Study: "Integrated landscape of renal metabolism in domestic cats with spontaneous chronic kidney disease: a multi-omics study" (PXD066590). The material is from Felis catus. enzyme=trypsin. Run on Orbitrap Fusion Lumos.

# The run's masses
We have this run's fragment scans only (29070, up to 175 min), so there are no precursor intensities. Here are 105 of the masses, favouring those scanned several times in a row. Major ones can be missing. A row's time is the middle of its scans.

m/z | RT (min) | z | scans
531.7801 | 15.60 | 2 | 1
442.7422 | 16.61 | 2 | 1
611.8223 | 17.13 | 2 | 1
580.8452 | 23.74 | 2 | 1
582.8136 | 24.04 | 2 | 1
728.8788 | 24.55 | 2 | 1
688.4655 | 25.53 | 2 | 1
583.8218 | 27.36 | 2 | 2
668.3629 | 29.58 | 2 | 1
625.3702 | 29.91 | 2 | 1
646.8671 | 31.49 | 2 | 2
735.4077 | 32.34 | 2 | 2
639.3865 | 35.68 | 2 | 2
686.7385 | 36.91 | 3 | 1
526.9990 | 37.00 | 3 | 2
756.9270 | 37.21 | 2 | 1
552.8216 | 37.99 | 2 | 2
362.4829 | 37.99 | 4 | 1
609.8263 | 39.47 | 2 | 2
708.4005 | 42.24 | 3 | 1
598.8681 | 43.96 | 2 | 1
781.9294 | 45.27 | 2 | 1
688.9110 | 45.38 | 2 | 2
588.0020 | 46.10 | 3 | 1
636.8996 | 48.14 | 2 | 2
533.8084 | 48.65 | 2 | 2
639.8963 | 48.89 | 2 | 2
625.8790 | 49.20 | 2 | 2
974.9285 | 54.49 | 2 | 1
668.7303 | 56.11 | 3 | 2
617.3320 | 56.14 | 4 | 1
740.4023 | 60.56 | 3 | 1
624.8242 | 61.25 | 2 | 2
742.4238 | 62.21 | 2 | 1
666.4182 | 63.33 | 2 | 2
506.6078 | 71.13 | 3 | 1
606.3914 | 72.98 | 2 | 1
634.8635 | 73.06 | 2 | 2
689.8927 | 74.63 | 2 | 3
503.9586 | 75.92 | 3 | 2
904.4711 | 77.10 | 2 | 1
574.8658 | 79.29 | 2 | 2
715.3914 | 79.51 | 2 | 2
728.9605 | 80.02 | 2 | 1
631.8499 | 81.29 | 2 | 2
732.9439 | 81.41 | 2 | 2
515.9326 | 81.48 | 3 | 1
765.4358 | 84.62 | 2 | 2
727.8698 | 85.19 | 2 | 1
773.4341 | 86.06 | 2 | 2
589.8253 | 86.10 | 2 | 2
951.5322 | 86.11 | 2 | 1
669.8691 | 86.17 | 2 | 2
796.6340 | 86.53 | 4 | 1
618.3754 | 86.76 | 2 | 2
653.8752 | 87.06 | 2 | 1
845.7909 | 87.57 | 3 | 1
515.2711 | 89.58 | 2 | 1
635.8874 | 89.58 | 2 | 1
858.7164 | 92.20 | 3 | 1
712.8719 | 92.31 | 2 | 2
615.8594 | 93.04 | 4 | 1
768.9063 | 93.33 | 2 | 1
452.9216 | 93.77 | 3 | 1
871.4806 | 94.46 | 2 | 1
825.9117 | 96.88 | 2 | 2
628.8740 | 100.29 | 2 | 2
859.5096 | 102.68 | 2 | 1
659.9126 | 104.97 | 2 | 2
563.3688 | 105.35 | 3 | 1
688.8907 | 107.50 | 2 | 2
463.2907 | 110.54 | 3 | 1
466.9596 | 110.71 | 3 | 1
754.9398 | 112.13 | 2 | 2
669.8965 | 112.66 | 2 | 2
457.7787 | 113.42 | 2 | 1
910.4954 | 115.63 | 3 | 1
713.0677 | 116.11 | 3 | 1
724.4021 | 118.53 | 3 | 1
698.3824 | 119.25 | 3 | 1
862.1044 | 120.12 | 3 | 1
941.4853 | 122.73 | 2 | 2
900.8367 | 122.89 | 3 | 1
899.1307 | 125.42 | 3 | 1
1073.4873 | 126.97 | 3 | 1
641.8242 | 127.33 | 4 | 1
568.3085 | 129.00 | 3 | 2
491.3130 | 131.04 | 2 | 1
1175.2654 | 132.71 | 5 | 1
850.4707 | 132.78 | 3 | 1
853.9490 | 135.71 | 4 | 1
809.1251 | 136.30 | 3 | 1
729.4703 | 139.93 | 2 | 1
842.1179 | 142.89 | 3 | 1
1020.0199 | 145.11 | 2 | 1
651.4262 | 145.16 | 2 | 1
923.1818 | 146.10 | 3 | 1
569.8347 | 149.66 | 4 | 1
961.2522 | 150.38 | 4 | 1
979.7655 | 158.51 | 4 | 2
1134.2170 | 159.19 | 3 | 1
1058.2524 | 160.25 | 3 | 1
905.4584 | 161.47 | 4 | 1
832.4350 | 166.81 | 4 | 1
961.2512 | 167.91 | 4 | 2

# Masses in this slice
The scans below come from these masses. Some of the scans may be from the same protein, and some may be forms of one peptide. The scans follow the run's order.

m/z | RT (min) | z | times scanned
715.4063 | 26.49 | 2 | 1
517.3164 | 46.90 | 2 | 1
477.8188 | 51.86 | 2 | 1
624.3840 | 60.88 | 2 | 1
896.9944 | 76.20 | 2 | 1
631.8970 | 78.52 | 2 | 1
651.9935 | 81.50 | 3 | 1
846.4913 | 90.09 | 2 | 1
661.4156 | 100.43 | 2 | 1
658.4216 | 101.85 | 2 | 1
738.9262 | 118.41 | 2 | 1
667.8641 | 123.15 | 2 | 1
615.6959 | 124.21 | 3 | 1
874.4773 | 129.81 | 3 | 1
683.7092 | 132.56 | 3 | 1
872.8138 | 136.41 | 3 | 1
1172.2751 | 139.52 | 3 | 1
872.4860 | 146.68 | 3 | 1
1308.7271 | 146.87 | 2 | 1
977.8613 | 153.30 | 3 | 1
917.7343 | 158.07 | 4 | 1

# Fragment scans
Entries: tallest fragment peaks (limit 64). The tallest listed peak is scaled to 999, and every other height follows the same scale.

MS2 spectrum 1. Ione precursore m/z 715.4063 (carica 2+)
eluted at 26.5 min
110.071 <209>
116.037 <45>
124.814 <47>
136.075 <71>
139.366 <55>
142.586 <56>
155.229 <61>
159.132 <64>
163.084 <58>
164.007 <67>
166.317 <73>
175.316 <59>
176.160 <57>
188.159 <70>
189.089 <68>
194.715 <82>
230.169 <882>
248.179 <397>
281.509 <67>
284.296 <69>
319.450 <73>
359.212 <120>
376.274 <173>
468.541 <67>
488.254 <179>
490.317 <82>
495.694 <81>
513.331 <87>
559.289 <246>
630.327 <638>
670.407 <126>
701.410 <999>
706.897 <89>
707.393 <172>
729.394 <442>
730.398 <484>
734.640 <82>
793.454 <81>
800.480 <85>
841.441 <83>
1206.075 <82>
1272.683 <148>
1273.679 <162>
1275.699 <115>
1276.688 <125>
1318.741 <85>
Assigned peaks: 230.169 is tag ion; 359.212 is b1+; 376.274 is y1+; 488.254 is b2+; 490.317 is y2+; 559.289 is b3+; 630.327 is b4+; 701.410 is y4+; 706.897 is p-NH3++; 729.394 is b5+; 800.480 is y5+
Possible sequences:
1. [TMT6plex]-EEAAVPNNK[TMT6plex], probability 0.99
Source protein: L-lactate dehydrogenase (LDHB, A0ABI7YQD8)

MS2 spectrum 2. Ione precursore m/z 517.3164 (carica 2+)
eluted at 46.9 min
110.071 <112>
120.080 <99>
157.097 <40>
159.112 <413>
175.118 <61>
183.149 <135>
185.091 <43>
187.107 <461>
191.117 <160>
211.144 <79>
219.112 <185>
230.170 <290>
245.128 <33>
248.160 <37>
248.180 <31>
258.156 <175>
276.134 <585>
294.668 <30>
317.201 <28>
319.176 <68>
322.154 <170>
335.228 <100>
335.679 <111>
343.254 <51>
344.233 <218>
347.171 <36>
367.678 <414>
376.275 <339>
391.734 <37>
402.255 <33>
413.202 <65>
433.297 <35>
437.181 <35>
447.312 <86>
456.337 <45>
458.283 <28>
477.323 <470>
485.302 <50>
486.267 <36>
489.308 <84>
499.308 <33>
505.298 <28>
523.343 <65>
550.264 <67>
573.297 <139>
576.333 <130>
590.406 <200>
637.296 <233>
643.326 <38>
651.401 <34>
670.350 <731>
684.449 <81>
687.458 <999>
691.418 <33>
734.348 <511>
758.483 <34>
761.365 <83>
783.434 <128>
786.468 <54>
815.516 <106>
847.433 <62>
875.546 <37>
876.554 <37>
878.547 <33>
Assigned peaks: 120.080 is F immonium; 191.117 is a2+; 219.112 is b2+; 230.170 is tag ion; 276.134 is b3+; 319.176 is a4+; 335.228 is y4-H2O++; 344.233 is y4++; 347.171 is b4+; 376.275 is y1+; 477.323 is y2+; 590.406 is y3+; 687.458 is y4+; 815.516 is y6+
Possible sequences:
1. AFGAPLTK[TMT6plex], probability 0.99
Source protein: short-chain acyl-CoA dehydrogenase (ACADS, A0ABI7YVR7)

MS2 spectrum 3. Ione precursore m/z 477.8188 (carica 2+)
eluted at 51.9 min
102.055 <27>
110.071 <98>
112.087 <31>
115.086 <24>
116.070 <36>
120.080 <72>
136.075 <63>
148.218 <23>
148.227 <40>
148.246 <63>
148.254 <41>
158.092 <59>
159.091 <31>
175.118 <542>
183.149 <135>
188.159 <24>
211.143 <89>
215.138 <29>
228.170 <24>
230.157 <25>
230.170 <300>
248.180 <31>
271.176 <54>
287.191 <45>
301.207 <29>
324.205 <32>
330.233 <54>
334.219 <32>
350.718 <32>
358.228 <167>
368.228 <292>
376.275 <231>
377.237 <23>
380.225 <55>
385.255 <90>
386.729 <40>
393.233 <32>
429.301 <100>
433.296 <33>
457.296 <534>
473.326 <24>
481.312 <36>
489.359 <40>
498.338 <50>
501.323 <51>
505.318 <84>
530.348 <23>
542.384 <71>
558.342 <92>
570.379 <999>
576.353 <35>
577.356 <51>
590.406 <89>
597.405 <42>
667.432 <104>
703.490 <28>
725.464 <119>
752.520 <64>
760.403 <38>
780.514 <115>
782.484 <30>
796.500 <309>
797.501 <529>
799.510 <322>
Assigned peaks: 112.087 is R-NH3 immonium; 158.092 is y1-NH3+; 175.118 is y1+; 183.149 is int(LP-CO); 211.143 is int(LP); 230.170 is tag ion; 271.176 is y2-NH3+; 287.191 is b1+; 330.233 is a2+; 358.228 is b2+; 368.228 is y3-NH3+; 385.255 is y3+; 429.301 is a3+; 457.296 is b3+; 481.312 is y4-NH3+; 498.338 is y4+; 542.384 is a4+; 570.379 is b4+; 597.405 is y5+; 667.432 is b5+; 752.520 is a6+; 780.514 is b6+
Possible sequences:
1. [TMT6plex]-GAVLPIR, probability 0.85
Source protein: S-adenosylmethionine synthase (MAT2A, A0ABI7W138)

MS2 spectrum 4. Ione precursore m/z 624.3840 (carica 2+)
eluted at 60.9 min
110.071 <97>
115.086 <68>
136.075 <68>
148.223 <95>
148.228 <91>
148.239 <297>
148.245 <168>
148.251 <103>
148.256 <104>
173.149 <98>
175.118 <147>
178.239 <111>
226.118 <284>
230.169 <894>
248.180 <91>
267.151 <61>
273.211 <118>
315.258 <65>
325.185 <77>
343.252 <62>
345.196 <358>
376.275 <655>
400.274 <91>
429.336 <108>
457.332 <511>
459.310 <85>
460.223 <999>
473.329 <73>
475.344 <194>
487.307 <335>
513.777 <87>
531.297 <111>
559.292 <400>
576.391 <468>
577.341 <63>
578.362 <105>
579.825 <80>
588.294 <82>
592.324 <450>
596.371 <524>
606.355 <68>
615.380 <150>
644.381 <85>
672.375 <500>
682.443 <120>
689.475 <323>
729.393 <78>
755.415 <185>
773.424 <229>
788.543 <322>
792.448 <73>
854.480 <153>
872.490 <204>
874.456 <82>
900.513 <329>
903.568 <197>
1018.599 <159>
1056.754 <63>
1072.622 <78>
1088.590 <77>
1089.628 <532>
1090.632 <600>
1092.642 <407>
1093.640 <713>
Assigned peaks: 230.169 is tag ion; 345.196 is b1+; 376.275 is y1+; 457.332 is y2-H2O+; 460.223 is b2+; 475.344 is y2+; 531.297 is a3+; 559.292 is b3+; 576.391 is y3+; 615.380 is p-H2O++; 644.381 is a4+; 672.375 is b4+; 689.475 is y4+; 755.415 is b5-H2O+; 773.424 is b5+; 788.543 is y5+; 854.480 is b6-H2O+; 872.490 is b6+; 903.568 is y6+
Possible sequences:
1. [TMT6plex]-DDVITVK[TMT6plex], probability 0.99
Source protein: Dihydrolipoyllysine-residue succinyltransferase component of 2-oxoglutarate dehydrogenase complex, mitochondrial (DLST, A0ABI8ACZ6)

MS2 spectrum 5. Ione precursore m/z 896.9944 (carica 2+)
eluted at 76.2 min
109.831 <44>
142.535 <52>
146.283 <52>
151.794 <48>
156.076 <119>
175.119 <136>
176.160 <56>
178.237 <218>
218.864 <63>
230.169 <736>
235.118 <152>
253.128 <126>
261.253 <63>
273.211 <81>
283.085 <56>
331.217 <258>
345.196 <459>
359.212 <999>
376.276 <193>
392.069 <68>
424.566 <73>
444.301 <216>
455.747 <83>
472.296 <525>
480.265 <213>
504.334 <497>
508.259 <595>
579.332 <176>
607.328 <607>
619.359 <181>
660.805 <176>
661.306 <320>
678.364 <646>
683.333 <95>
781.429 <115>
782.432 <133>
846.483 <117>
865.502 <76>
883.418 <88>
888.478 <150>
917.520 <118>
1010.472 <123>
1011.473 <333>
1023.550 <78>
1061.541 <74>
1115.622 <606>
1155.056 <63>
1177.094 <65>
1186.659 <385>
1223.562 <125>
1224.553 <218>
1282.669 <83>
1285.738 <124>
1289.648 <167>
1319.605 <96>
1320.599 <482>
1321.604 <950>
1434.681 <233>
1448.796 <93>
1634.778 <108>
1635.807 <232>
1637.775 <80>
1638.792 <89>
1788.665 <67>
Assigned peaks: 230.169 is tag ion; 345.196 is b1+; 376.276 is y1+; 480.265 is a2+; 504.334 is y2+; 508.259 is b2+; 579.332 is a3+; 607.328 is b3+; 619.359 is y3+; 678.364 is b4+; 846.483 is y5+; 888.478 is p-NH3++; 917.520 is y6+; 1061.541 is b8+; 1115.622 is y8+; 1186.659 is y9+; 1285.738 is y10+; 1289.648 is b10+; 1448.796 is y11+
Possible sequences:
1. [TMT6plex]-DYVAPTANLDQK[TMT6plex], probability 0.99
Source protein: Staphylococcal nuclease domain-containing protein (SND1, A0ABI7WSD9)

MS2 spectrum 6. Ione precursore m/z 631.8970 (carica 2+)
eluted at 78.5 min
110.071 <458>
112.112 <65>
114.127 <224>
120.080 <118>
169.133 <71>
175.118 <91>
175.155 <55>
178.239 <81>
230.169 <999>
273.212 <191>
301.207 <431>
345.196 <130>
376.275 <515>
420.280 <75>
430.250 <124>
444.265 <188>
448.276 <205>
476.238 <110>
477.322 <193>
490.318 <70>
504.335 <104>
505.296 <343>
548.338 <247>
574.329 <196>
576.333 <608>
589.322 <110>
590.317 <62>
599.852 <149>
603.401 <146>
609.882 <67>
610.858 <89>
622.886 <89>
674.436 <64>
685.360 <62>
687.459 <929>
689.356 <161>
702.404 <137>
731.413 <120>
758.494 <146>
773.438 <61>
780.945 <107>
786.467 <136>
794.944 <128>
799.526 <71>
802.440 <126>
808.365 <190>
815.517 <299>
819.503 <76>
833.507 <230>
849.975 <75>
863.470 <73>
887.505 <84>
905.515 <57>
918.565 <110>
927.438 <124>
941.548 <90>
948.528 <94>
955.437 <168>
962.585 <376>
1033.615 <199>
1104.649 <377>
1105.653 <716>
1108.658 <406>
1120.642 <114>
Relative to scan 2, the neutral mass is about 229.16 Da heavier. Shared peaks include that scan's y1+, y2+, y4+ and y6+. Moved by the same mass: scan 2's b2+ to 448.276, b3+ to 505.296, b4+ to 576.333.
Assigned peaks: 120.080 is F immonium; 230.169 is tag ion; 273.212 is a1+; 301.207 is b1+; 376.275 is y1+; 420.280 is a2+; 448.276 is b2+; 477.322 is y2+; 505.296 is b3+; 548.338 is a4+; 576.333 is b4+; 622.886 is p-H2O++; 687.459 is y4+; 758.494 is y5+; 786.467 is b6+; 815.517 is y6+; 962.585 is y7+
Possible sequences:
1. [TMT6plex]-AFGAPLTK[TMT6plex], probability 0.99
Source protein: short-chain acyl-CoA dehydrogenase (ACADS, A0ABI7YVR7)
Likely interfering peptide: [TMT6plex]-DMLLANK[TMT6plex] (2+, m/z 631.88): 476.238 is b2+; 490.318 is y2+; 589.322 is b3+; 674.436 is y4+; 702.404 is b4+; 773.438 is b5+; 918.565 is y6+

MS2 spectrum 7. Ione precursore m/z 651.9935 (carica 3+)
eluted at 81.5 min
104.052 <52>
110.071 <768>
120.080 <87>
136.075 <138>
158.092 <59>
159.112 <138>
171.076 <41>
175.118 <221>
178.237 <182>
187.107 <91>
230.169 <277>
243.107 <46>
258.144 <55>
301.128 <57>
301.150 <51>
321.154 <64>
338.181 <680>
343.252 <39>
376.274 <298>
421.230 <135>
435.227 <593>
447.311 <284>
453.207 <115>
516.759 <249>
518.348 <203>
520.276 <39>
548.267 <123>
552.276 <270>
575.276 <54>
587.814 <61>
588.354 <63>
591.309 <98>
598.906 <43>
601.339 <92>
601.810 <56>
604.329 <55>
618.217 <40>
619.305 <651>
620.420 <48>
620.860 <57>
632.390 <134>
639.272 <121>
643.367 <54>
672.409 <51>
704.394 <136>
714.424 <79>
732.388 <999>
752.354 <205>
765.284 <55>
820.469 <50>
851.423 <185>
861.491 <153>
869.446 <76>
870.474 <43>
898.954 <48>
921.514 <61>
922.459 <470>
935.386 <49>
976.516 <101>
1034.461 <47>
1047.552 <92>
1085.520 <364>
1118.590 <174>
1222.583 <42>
Assigned peaks: 110.071 is H immonium; 136.075 is Y immonium; 158.092 is y1-NH3+; 175.118 is y1+; 230.169 is tag ion; 301.128 is int(HY); 321.154 is y2-NH3+; 338.181 is y2+; 435.227 is b6++; 453.207 is y3+; 516.759 is b7++; 520.276 is a3+; 548.267 is b3+; 552.276 is b8++; 591.309 is a4+; 601.810 is b9++; 619.305 is b4+; 639.272 is y5+; 704.394 is a5+; 732.388 is b5+; 752.354 is y6+; 851.423 is y7+; 869.446 is b6+; 922.459 is y8+; 1085.520 is y9+; 1222.583 is y10+
Possible sequences:
1. [TMT6plex]-GC[Carbamidomethyl]TALHYAVLADDYR, probability 0.99
Source protein: Caseinolytic mitochondrial matrix peptidase chaperone subunit B (CLPB, A0ABI7YLT9)

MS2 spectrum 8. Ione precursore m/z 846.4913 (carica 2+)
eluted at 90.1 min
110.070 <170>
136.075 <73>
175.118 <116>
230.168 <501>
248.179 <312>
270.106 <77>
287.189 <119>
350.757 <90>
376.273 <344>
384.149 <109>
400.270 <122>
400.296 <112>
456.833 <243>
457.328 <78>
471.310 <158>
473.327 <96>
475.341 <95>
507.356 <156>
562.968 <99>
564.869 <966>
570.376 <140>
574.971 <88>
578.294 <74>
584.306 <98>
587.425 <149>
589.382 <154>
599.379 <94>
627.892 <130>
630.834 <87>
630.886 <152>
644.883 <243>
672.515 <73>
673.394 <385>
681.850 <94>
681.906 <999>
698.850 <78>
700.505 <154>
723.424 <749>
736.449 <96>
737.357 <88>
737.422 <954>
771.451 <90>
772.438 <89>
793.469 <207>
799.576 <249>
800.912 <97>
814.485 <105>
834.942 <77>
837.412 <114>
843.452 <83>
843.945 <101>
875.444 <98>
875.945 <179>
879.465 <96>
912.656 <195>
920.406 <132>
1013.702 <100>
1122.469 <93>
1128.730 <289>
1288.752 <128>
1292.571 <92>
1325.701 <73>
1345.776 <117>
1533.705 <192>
Assigned peaks: 230.168 is tag ion; 507.356 is b5++; 564.869 is b6++; 587.425 is b1+; 644.883 is b7++; 672.515 is a2+; 673.394 is b8++; 700.505 is b2+; 737.422 is b9++; 799.576 is b3+; 912.656 is b4+; 1013.702 is b5+; 1128.730 is b6+; 1288.752 is b7+; 1345.776 is b8+
Possible sequences:
1. [TMT6plex]-K[TMT6plex]IVITDC[Carbamidomethyl]GQLS, probability 0.99
Source protein: Peptidyl-prolyl cis-trans isomerase (PPIF, A0ABI7Z3F0)

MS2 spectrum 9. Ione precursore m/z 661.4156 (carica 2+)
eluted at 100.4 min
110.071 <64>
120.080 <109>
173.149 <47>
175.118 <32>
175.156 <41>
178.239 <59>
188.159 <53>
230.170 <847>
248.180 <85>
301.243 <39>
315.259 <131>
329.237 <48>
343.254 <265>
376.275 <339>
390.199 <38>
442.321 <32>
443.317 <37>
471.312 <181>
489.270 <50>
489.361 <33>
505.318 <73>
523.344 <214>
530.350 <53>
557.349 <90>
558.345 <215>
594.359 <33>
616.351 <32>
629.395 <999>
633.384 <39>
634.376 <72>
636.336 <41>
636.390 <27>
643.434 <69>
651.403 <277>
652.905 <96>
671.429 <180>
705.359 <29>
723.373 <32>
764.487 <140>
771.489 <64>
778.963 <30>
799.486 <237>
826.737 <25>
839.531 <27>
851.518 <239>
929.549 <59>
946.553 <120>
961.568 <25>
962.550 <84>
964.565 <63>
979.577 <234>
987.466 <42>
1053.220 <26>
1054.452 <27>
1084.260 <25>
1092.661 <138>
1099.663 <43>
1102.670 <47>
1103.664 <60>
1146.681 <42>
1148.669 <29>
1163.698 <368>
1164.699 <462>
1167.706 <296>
Assigned peaks: 120.080 is F immonium; 230.170 is tag ion; 315.259 is a1+; 343.254 is b1+; 376.275 is y1+; 443.317 is a2+; 471.312 is b2+; 523.344 is y2+; 530.350 is a3+; 558.345 is b3+; 634.376 is y3-NH3+; 643.434 is a4+; 651.403 is y3+; 652.905 is p-NH3++; 671.429 is b4+; 764.487 is y4+; 771.489 is a5+; 799.486 is b5+; 851.518 is y5+; 946.553 is b6+; 961.568 is y6-H2O+; 962.550 is y6-NH3+; 979.577 is y6+
Possible sequences:
1. [TMT6plex]-LQSIQFK[TMT6plex], probability 0.99
Source protein: short-chain acyl-CoA dehydrogenase (ACADS, A0ABI7YVR7)

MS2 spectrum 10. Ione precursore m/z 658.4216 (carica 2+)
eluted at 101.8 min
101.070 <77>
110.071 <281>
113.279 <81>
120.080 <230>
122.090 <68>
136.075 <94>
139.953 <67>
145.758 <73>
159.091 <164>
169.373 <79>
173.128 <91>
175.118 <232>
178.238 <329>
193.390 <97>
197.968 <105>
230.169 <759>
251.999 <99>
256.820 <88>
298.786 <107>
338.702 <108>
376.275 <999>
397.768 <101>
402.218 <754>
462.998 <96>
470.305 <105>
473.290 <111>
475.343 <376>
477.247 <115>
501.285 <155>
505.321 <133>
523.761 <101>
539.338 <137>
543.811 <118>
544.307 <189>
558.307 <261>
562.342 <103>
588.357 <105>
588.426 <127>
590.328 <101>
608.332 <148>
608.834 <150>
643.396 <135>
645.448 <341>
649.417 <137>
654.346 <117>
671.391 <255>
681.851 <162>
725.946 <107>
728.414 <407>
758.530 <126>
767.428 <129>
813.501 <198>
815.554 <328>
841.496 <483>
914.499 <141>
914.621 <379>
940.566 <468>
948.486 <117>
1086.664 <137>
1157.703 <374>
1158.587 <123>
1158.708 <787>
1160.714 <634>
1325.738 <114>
Assigned peaks: 230.169 is tag ion; 376.275 is y1+; 402.218 is b2+; 473.290 is a3+; 475.343 is y2+; 501.285 is b3+; 558.307 is b4+; 588.426 is y3+; 643.396 is a5+; 645.448 is y4+; 649.417 is p-H2O++; 671.391 is b5+; 728.414 is b6+; 758.530 is y5+; 813.501 is a7+; 815.554 is y6+; 841.496 is b7+; 914.621 is y7+; 940.566 is b8+
Possible sequences:
1. [TMT6plex]-GDVGLGLVK[TMT6plex], probability 0.99
Source protein: Staphylococcal nuclease domain-containing protein (SND1, A0ABI7WSD9)

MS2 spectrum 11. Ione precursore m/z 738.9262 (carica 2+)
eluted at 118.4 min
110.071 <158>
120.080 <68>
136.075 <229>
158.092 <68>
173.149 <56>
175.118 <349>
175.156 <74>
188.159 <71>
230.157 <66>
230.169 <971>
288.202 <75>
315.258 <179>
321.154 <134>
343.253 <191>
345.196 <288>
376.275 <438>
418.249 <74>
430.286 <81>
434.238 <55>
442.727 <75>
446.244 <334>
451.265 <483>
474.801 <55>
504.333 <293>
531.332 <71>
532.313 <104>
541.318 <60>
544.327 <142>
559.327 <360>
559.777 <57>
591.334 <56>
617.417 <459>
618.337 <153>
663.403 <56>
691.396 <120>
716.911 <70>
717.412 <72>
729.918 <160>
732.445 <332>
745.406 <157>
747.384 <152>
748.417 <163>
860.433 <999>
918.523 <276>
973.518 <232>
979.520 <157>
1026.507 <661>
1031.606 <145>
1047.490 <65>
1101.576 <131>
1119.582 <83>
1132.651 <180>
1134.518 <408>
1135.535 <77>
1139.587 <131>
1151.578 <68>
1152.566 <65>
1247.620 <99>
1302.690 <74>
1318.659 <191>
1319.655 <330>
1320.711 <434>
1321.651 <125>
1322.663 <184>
Assigned peaks: 230.169 is tag ion; 345.196 is b1+; 376.275 is y1+; 418.249 is a2+; 446.244 is b2+; 504.333 is y2+; 531.332 is a3+; 541.318 is b3-H2O+; 559.327 is b3+; 617.417 is y3+; 717.412 is a4+; 729.918 is p-H2O++; 732.445 is y4+; 745.406 is b4+; 860.433 is b5+; 918.523 is y5+; 973.518 is b6+; 1031.606 is y6+; 1101.576 is b7+; 1132.651 is y7+
Possible sequences:
1. [TMT6plex]-DTLWDIQK[TMT6plex], probability 0.99
Source protein: L-lactate dehydrogenase (LDHB, A0ABI7YQD8)

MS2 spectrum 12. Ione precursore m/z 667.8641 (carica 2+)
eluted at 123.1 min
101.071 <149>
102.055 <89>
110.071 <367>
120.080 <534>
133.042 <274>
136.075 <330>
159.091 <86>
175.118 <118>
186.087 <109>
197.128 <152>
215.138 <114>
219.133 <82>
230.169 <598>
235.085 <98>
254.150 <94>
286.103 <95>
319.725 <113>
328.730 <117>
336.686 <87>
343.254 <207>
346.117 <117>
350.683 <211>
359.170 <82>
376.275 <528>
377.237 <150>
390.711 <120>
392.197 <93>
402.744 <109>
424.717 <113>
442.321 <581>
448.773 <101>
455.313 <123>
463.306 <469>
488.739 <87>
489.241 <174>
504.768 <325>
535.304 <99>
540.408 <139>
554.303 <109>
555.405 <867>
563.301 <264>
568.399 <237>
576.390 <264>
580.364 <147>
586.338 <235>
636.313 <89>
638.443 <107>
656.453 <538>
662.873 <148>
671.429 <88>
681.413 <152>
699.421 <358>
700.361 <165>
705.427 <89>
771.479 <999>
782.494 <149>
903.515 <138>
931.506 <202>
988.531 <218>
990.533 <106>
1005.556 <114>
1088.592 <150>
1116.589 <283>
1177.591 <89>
Relative to scan 8, this peptide measures about 357.25 Da lighter. Moved by the same mass: scan 8's b2+ to 343.254 (b1+ here), b3+ to 442.321 (b2+ here), b4+ to 555.405 (b3+ here), b5+ to 656.453 (b4+ here), b6+ to 771.479 (b5+ here).
Assigned peaks: 101.071 is Q immonium; 133.042 is C(cam) immonium; 219.133 is y2+; 230.169 is tag ion; 343.254 is b1+; 346.117 is int(C[Carbamidomethyl]GQ); 442.321 is b2+; 555.405 is b3+; 638.443 is b4-H2O+; 656.453 is b4+; 771.479 is b5+; 903.515 is a6+; 931.506 is b6+; 988.531 is b7+; 1088.592 is a8+; 1116.589 is b8+
Possible sequences:
1. [TMT6plex]-IVITDC[Carbamidomethyl]GQLS, probability 0.99
Source protein: Peptidyl-prolyl cis-trans isomerase (PPIF, A0ABI7Z3F0)
Likely interfering peptide: [TMT6plex]-EGFHFEETLTGFK[TMT6plex] (3+, m/z 667.36): 376.275 is y1+; 563.301 is b3+; 580.364 is y3+; 681.413 is y4+; 700.361 is b4+

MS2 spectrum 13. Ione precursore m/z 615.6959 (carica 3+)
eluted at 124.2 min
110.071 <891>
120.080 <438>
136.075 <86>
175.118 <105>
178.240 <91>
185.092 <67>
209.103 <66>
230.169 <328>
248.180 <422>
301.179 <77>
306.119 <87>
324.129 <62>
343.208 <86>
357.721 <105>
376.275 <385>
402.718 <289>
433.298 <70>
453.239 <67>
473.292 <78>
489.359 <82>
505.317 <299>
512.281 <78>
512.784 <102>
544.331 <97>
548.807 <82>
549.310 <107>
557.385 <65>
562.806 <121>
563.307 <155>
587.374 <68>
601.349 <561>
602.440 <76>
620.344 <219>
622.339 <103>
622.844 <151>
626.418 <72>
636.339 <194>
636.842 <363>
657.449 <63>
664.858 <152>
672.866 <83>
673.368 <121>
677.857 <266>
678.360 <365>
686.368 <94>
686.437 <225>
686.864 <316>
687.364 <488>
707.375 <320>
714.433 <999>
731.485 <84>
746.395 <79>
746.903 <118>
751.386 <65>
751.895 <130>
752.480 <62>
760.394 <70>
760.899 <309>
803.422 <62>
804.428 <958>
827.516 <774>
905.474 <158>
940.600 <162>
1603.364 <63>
Assigned peaks: 185.092 is int(PS); 230.169 is tag ion; 376.275 is y1+; 402.718 is y5++; 453.239 is y6++; 473.292 is b3+; 505.317 is y2+; 544.331 is b4+; 601.349 is b5+; 620.344 is y3+; 686.437 is a6+; 707.375 is y4+; 714.433 is b6+; 804.428 is y5+; 827.516 is b7+; 905.474 is y6+; 940.600 is b8+
Possible sequences:
1. [TMT6plex]-SGVAGLLLTPSDEK[TMT6plex], probability 0.99
Source protein: Plectin (PYGM, A0ABI7VWS5)

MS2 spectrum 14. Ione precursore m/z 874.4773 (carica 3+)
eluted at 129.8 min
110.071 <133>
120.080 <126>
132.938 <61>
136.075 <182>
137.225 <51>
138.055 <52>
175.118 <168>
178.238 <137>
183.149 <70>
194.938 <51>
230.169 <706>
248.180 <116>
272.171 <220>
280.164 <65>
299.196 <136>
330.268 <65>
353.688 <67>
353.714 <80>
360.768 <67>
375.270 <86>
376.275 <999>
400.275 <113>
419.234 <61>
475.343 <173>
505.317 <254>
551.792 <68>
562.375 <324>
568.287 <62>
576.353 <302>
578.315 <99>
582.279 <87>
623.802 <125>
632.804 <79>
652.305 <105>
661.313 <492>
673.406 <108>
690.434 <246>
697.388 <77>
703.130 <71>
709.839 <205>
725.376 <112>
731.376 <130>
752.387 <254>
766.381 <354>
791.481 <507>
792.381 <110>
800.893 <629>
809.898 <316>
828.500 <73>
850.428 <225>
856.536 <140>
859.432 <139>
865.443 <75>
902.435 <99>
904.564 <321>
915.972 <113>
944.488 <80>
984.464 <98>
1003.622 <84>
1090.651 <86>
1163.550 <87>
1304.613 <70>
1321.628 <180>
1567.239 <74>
Assigned peaks: 120.080 is F immonium; 230.169 is tag ion; 376.275 is y1+; 475.343 is y2+; 562.375 is y3+; 582.279 is b7++; 623.802 is b8-H2O++; 632.804 is b8++; 652.305 is b9-H2O++; 661.313 is b9++; 673.406 is y4-NH3+; 690.434 is y4+; 709.839 is b10++; 766.381 is b11++; 791.481 is y5+; 800.893 is b12-H2O++; 809.898 is b12++; 850.428 is b13-H2O++; 859.432 is b13++; 902.435 is b5+; 904.564 is y6+; 915.972 is b14++; 1163.550 is b7+; 1321.628 is b9+
Possible sequences:
1. [TMT6plex]-REEEEFNTGPLSVLTQSVK[TMT6plex], probability 0.99
Source protein: Small nuclear ribonucleoprotein Sm D2 (SNRPD2, A0ABI8AJU5)

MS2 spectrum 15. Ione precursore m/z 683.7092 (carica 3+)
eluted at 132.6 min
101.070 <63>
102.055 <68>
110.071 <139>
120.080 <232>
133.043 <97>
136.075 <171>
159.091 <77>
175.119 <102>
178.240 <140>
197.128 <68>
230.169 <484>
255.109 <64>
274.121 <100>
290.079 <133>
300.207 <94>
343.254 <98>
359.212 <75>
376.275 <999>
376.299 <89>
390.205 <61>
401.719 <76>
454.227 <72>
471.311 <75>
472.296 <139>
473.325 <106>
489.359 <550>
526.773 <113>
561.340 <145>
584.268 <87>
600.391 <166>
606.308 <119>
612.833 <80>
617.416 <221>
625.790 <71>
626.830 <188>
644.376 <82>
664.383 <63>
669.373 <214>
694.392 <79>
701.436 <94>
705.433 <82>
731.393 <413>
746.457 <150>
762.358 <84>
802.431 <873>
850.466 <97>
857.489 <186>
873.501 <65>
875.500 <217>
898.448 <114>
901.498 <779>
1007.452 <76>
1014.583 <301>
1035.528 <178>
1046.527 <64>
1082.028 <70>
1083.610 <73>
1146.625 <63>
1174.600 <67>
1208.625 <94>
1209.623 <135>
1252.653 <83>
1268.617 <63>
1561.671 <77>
Assigned peaks: 101.070 is Q immonium; 102.055 is E immonium; 133.043 is C(cam) immonium; 230.169 is tag ion; 274.121 is int(LC[Carbamidomethyl]); 290.079 is int(C[Carbamidomethyl]E); 343.254 is b1+; 376.275 is y1+; 471.311 is b2+; 489.359 is y2+; 600.391 is y3-NH3+; 617.416 is y3+; 731.393 is b4+; 746.457 is y4+; 802.431 is b5+; 857.489 is y5-H2O+; 873.501 is a6+; 875.500 is y5+; 901.498 is b6+; 1014.583 is b7+; 1035.528 is y6+
Possible sequences:
1. [TMT6plex]-LQMEAVLC[Carbamidomethyl]EEQLK[TMT6plex], probability 0.99
Source protein: Plectin (PYGM, A0ABI7VWS5)

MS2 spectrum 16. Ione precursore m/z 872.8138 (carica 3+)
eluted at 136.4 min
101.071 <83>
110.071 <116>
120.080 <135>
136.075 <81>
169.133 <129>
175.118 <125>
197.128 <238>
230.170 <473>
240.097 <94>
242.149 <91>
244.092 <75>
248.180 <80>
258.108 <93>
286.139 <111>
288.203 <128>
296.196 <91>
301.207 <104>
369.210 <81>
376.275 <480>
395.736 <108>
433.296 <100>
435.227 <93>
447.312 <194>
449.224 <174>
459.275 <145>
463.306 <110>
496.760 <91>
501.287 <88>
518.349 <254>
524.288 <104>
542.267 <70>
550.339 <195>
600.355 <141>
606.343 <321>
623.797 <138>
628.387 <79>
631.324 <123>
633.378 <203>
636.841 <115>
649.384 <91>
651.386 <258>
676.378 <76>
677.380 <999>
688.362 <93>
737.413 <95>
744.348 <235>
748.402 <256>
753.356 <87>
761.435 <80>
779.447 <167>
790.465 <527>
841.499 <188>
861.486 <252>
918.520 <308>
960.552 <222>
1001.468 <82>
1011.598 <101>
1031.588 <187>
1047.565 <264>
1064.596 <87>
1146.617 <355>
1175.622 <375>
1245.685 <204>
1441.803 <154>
Assigned peaks: 101.071 is Q immonium; 120.080 is F immonium; 169.133 is int(PV-CO); 197.128 is int(PV); 230.170 is tag ion; 240.097 is int(QE-H2O); 242.149 is int(LQ); 258.108 is int(QE); 286.139 is int(VN[Deamidated]A); 296.196 is int(PVV); 301.207 is b1+; 376.275 is y1+; 447.312 is y2+; 459.275 is b3+; 518.349 is y3+; 606.343 is b4+; 633.378 is y4+; 649.384 is a5+; 677.380 is b5+; 748.402 is y5+; 790.465 is b6+; 861.486 is y6+; 918.520 is b7+; 960.552 is y7+; 1031.588 is y8+; 1047.565 is b8+; 1146.617 is y9+; 1175.622 is b9+; 1245.685 is y10+; 1441.803 is y12+
Possible sequences:
1. [TMT6plex]-ASAFALQEQPVVN[Deamidated]AVIDDAAK[TMT6plex], probability 0.99
Source protein: Dihydrolipoyllysine-residue succinyltransferase component of 2-oxoglutarate dehydrogenase complex, mitochondrial (DLST, A0ABI8ACZ6)

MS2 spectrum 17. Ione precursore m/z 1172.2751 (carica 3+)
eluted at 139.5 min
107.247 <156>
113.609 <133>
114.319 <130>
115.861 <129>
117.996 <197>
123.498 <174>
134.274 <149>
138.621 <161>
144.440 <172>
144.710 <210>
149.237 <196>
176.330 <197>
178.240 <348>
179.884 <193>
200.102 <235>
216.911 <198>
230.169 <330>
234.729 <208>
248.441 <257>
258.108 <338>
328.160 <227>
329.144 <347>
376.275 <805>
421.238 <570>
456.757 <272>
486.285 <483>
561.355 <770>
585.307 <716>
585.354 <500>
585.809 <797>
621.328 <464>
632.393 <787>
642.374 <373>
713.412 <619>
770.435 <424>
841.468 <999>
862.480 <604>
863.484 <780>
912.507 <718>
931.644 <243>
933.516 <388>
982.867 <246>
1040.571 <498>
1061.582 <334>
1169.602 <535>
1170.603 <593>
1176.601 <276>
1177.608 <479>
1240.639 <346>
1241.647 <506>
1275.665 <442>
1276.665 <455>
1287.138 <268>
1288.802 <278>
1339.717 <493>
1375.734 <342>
Assigned peaks: 200.102 is int(AQ); 230.169 is tag ion; 258.108 is int(QE); 328.160 is int(AQQ); 329.144 is int(AQE); 376.275 is y1+; 486.285 is b2+; 561.355 is y3+; 585.354 is b3+; 632.393 is y4+; 713.412 is b4+; 770.435 is b5+; 841.468 is b6+; 862.480 is y6+; 912.507 is b7+; 933.516 is y7+; 1040.571 is b8+; 1061.582 is y8+; 1169.602 is b9+; 1170.603 is b9+ iso1; 1176.601 is y9+; 1240.639 is b10+; 1241.647 is b10+ iso1; 1275.665 is y10+; 1276.665 is y10+ iso1; 1339.717 is b11+
Possible sequences:
1. [TMT6plex]-QQVQGAAQEAVTAAGSSAQQVVDQATEAGQK[TMT6plex], probability 0.99
Source protein: Adipogenesis regulatory factor (ADIRF, A0ABI7WPW1)

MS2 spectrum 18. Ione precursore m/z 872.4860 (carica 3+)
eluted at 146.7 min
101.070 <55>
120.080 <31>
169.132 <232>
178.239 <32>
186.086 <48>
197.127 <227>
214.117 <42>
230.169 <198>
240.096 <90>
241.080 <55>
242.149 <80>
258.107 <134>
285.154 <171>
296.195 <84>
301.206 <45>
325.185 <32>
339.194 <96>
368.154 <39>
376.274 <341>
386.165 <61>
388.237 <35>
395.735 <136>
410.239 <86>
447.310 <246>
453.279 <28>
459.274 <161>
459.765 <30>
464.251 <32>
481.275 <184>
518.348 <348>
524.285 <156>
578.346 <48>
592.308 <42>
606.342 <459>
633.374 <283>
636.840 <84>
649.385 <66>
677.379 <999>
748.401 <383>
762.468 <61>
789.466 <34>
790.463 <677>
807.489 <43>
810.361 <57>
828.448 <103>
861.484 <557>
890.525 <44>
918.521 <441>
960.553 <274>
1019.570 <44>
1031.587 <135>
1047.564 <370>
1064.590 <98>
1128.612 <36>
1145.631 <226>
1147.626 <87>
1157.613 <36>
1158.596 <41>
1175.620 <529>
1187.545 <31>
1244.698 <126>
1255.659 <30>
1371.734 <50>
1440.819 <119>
Against scan 16, this peptide measures about 0.98 Da lighter. The peaks in common include scan 16's y1+, y2+, y3+, y4+, y5+, y6+, y7+ and y8+. Moved by the same mass: scan 16's y9+ to 1145.631, y10+ to 1244.698, y12+ to 1440.819.
Assigned peaks: 101.070 is Q immonium; 120.080 is F immonium; 169.132 is int(PV-CO); 186.086 is int(NA); 197.127 is int(PV); 214.117 is int(VN); 230.169 is tag ion; 240.096 is int(QE-H2O); 242.149 is int(LQ); 258.107 is int(QE); 285.154 is int(VNA); 296.195 is int(PVV); 301.206 is b1+; 325.185 is int(QPV); 368.154 is int(QEQ-H2O); 376.274 is y1+; 386.165 is int(QEQ); 388.237 is b2+; 410.239 is int(PVVN); 447.310 is y2+; 459.274 is b3+; 481.275 is int(PVVNA); 518.348 is y3+; 578.346 is a4+; 606.342 is b4+; 633.374 is y4+; 649.385 is a5+; 677.379 is b5+; 748.401 is y5+; 762.468 is a6+; 790.463 is b6+; 861.484 is y6+; 890.525 is a7+; 918.521 is b7+; 960.553 is y7+; 1019.570 is a8+; 1031.587 is y8+; 1047.564 is b8+; 1128.612 is y9-NH3+; 1145.631 is y9+; 1147.626 is a9+; 1157.613 is b9-H2O+; 1158.596 is b9-NH3+; 1175.620 is b9+; 1244.698 is y10+; 1371.734 is b11+; 1440.819 is y12+
Possible sequences:
1. [TMT6plex]-ASAFALQEQPVVNAVIDDAAK[TMT6plex], probability 0.99
Source protein: Dihydrolipoyllysine-residue succinyltransferase component of 2-oxoglutarate dehydrogenase complex, mitochondrial (DLST, A0ABI8ACZ6)

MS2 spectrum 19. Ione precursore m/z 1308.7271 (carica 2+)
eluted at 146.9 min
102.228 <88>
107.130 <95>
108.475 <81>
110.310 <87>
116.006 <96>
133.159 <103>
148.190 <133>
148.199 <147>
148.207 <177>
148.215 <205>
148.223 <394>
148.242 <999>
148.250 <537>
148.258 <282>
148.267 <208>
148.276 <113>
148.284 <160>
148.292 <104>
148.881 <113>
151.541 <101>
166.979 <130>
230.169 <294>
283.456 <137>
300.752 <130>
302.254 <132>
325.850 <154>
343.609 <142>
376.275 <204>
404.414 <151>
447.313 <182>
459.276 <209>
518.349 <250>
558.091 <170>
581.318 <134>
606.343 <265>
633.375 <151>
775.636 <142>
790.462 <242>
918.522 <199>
Assigned peaks: 230.169 is tag ion; 376.275 is y1+; 447.313 is y2+; 459.276 is b3+; 518.349 is y3+; 606.343 is b4+; 633.375 is y4+; 790.462 is b6+; 918.522 is b7+
Possible sequences:
1. [TMT6plex]-ASAFALQEQPVVNAVIDDAAK[TMT6plex] via the M+1 peak, probability 0.90
Source protein: Dihydrolipoyllysine-residue succinyltransferase component of 2-oxoglutarate dehydrogenase complex, mitochondrial (DLST, A0ABI8ACZ6)

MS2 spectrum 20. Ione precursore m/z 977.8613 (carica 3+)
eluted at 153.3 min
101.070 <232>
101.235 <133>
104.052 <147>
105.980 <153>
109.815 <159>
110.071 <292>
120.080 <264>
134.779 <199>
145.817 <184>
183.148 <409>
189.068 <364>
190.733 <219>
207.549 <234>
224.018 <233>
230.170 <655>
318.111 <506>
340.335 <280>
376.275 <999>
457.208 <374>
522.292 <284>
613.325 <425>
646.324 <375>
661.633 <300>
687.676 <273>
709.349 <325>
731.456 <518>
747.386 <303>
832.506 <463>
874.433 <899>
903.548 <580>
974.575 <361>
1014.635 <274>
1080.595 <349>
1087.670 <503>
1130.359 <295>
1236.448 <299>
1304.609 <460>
Assigned peaks: 101.070 is Q immonium; 230.170 is tag ion; 376.275 is y1+; 646.324 is b4+; 731.456 is y4+; 832.506 is y5+; 874.433 is b6+; 903.548 is y6+; 974.575 is y7+; 1087.670 is y8+; 1304.609 is b10+
Possible sequences:
1. [TMT6plex]-SEEALDSSQQLQADILAATQNLK[TMT6plex], probability 0.90
Source protein: Transmembrane protein 119 (TMEM119, A0ABI8A1L8)

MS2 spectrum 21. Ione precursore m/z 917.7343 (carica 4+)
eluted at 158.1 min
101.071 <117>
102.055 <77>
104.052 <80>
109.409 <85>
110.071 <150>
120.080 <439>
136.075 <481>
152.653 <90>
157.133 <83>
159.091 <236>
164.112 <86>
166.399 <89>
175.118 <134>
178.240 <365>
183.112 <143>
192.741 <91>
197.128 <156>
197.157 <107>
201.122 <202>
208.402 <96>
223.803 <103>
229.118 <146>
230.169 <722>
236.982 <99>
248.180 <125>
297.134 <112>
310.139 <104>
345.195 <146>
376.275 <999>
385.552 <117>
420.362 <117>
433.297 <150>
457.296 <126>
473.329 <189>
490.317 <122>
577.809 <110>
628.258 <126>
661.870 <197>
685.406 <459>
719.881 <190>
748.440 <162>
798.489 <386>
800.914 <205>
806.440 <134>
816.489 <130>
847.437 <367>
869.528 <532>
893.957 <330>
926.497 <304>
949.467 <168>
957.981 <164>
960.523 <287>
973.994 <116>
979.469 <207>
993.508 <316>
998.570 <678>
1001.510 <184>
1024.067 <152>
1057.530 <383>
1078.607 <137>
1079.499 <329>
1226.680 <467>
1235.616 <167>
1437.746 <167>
Assigned peaks: 101.071 is Q immonium; 102.055 is E immonium; 104.052 is M immonium; 136.075 is Y immonium; 159.091 is W immonium; 183.112 is int(LS-H2O); 201.122 is int(LS); 229.118 is int(LD); 230.169 is tag ion; 376.275 is y1+; 457.296 is b2+; 661.870 is y7++; 685.406 is b4+; 798.489 is b5+; 800.914 is y9++; 869.528 is b6+; 893.957 is y10++; 949.467 is y11-NH3++; 957.981 is y11++; 993.508 is y12++; 998.570 is b7+; 1057.530 is y14++; 1078.607 is y5+; 1226.680 is b9+
Possible sequences:
1. [TMT6plex]-VQLDLAEIDLSQGAAQWYDLMDDK[TMT6plex]DK[TMT6plex], probability 0.99
Source protein: Extended synaptotagmin 1 (ESYT1, A0ABI7ZPF6)

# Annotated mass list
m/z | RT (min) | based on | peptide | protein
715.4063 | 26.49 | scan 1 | [TMT6plex]-EEAAVPNNK[TMT6plex] | LDHB
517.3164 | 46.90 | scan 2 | AFGAPLTK[TMT6plex] | ACADS
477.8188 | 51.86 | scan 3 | [TMT6plex]-GAVLPIR | MAT2A
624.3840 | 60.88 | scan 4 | [TMT6plex]-DDVITVK[TMT6plex] | DLST
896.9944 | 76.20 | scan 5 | [TMT6plex]-DYVAPTANLDQK[TMT6plex] | SND1
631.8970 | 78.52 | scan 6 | [TMT6plex]-AFGAPLTK[TMT6plex] | ACADS
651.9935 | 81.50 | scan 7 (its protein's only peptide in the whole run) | [TMT6plex]-GC[Carbamidomethyl]TALHYAVLADDYR | CLPB (rests on one peptide)
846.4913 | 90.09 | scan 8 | [TMT6plex]-K[TMT6plex]IVITDC[Carbamidomethyl]GQLS | PPIF
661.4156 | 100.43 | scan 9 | [TMT6plex]-LQSIQFK[TMT6plex] | ACADS
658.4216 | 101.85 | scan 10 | [TMT6plex]-GDVGLGLVK[TMT6plex] | SND1
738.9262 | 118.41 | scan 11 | [TMT6plex]-DTLWDIQK[TMT6plex] | LDHB
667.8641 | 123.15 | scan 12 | [TMT6plex]-IVITDC[Carbamidomethyl]GQLS | PPIF
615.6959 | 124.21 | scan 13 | [TMT6plex]-SGVAGLLLTPSDEK[TMT6plex] | PYGM
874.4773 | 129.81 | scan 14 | [TMT6plex]-REEEEFNTGPLSVLTQSVK[TMT6plex] | SNRPD2
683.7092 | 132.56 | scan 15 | [TMT6plex]-LQMEAVLC[Carbamidomethyl]EEQLK[TMT6plex] | PYGM
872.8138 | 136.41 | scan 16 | [TMT6plex]-ASAFALQEQPVVN[Deamidated]AVIDDAAK[TMT6plex] | DLST
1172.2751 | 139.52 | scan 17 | [TMT6plex]-QQVQGAAQEAVTAAGSSAQQVVDQATEAGQK[TMT6plex] | ADIRF
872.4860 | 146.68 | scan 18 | [TMT6plex]-ASAFALQEQPVVNAVIDDAAK[TMT6plex] | DLST
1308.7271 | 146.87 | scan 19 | [TMT6plex]-ASAFALQEQPVVNAVIDDAAK[TMT6plex] via the M+1 peak | DLST
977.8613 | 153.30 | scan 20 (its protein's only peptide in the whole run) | [TMT6plex]-SEEALDSSQQLQADILAATQNLK[TMT6plex] | TMEM119 (rests on one peptide)
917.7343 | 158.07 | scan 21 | [TMT6plex]-VQLDLAEIDLSQGAAQWYDLMDDK[TMT6plex]DK[TMT6plex] | ESYT1

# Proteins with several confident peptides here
- Scans 1 and 11: 2 peptides of L-lactate dehydrogenase (LDHB, A0ABI7YQD8). These scans cover residues 32-40 and 339-346 of its 351 residues.
- Scans 2, 6 and 9: 2 peptides of short-chain acyl-CoA dehydrogenase (ACADS, A0ABI7YVR7). These scans cover residues 299-313 of its 412 residues.
- Scans 4, 16, 18 and 19: 2 peptides of Dihydrolipoyllysine-residue succinyltransferase component of 2-oxoglutarate dehydrogenase complex, mitochondrial (DLST, A0ABI8ACZ6). These scans cover residues 73-79 and 293-313 of its 459 residues.
- Scans 5 and 10: 2 peptides of Staphylococcal nuclease domain-containing protein (SND1, A0ABI7WSD9). These scans cover residues 328-339 and 849-857 of its 910 residues.
- Scans 8 and 12: 2 peptides of Peptidyl-prolyl cis-trans isomerase (PPIF, A0ABI7Z3F0). These scans cover residues 282-292 of its 292 residues.
- Scans 13 and 15: 2 peptides of Plectin (PYGM, A0ABI7VWS5). These scans cover residues 445-457 and 2737-2750 of its 4588 residues.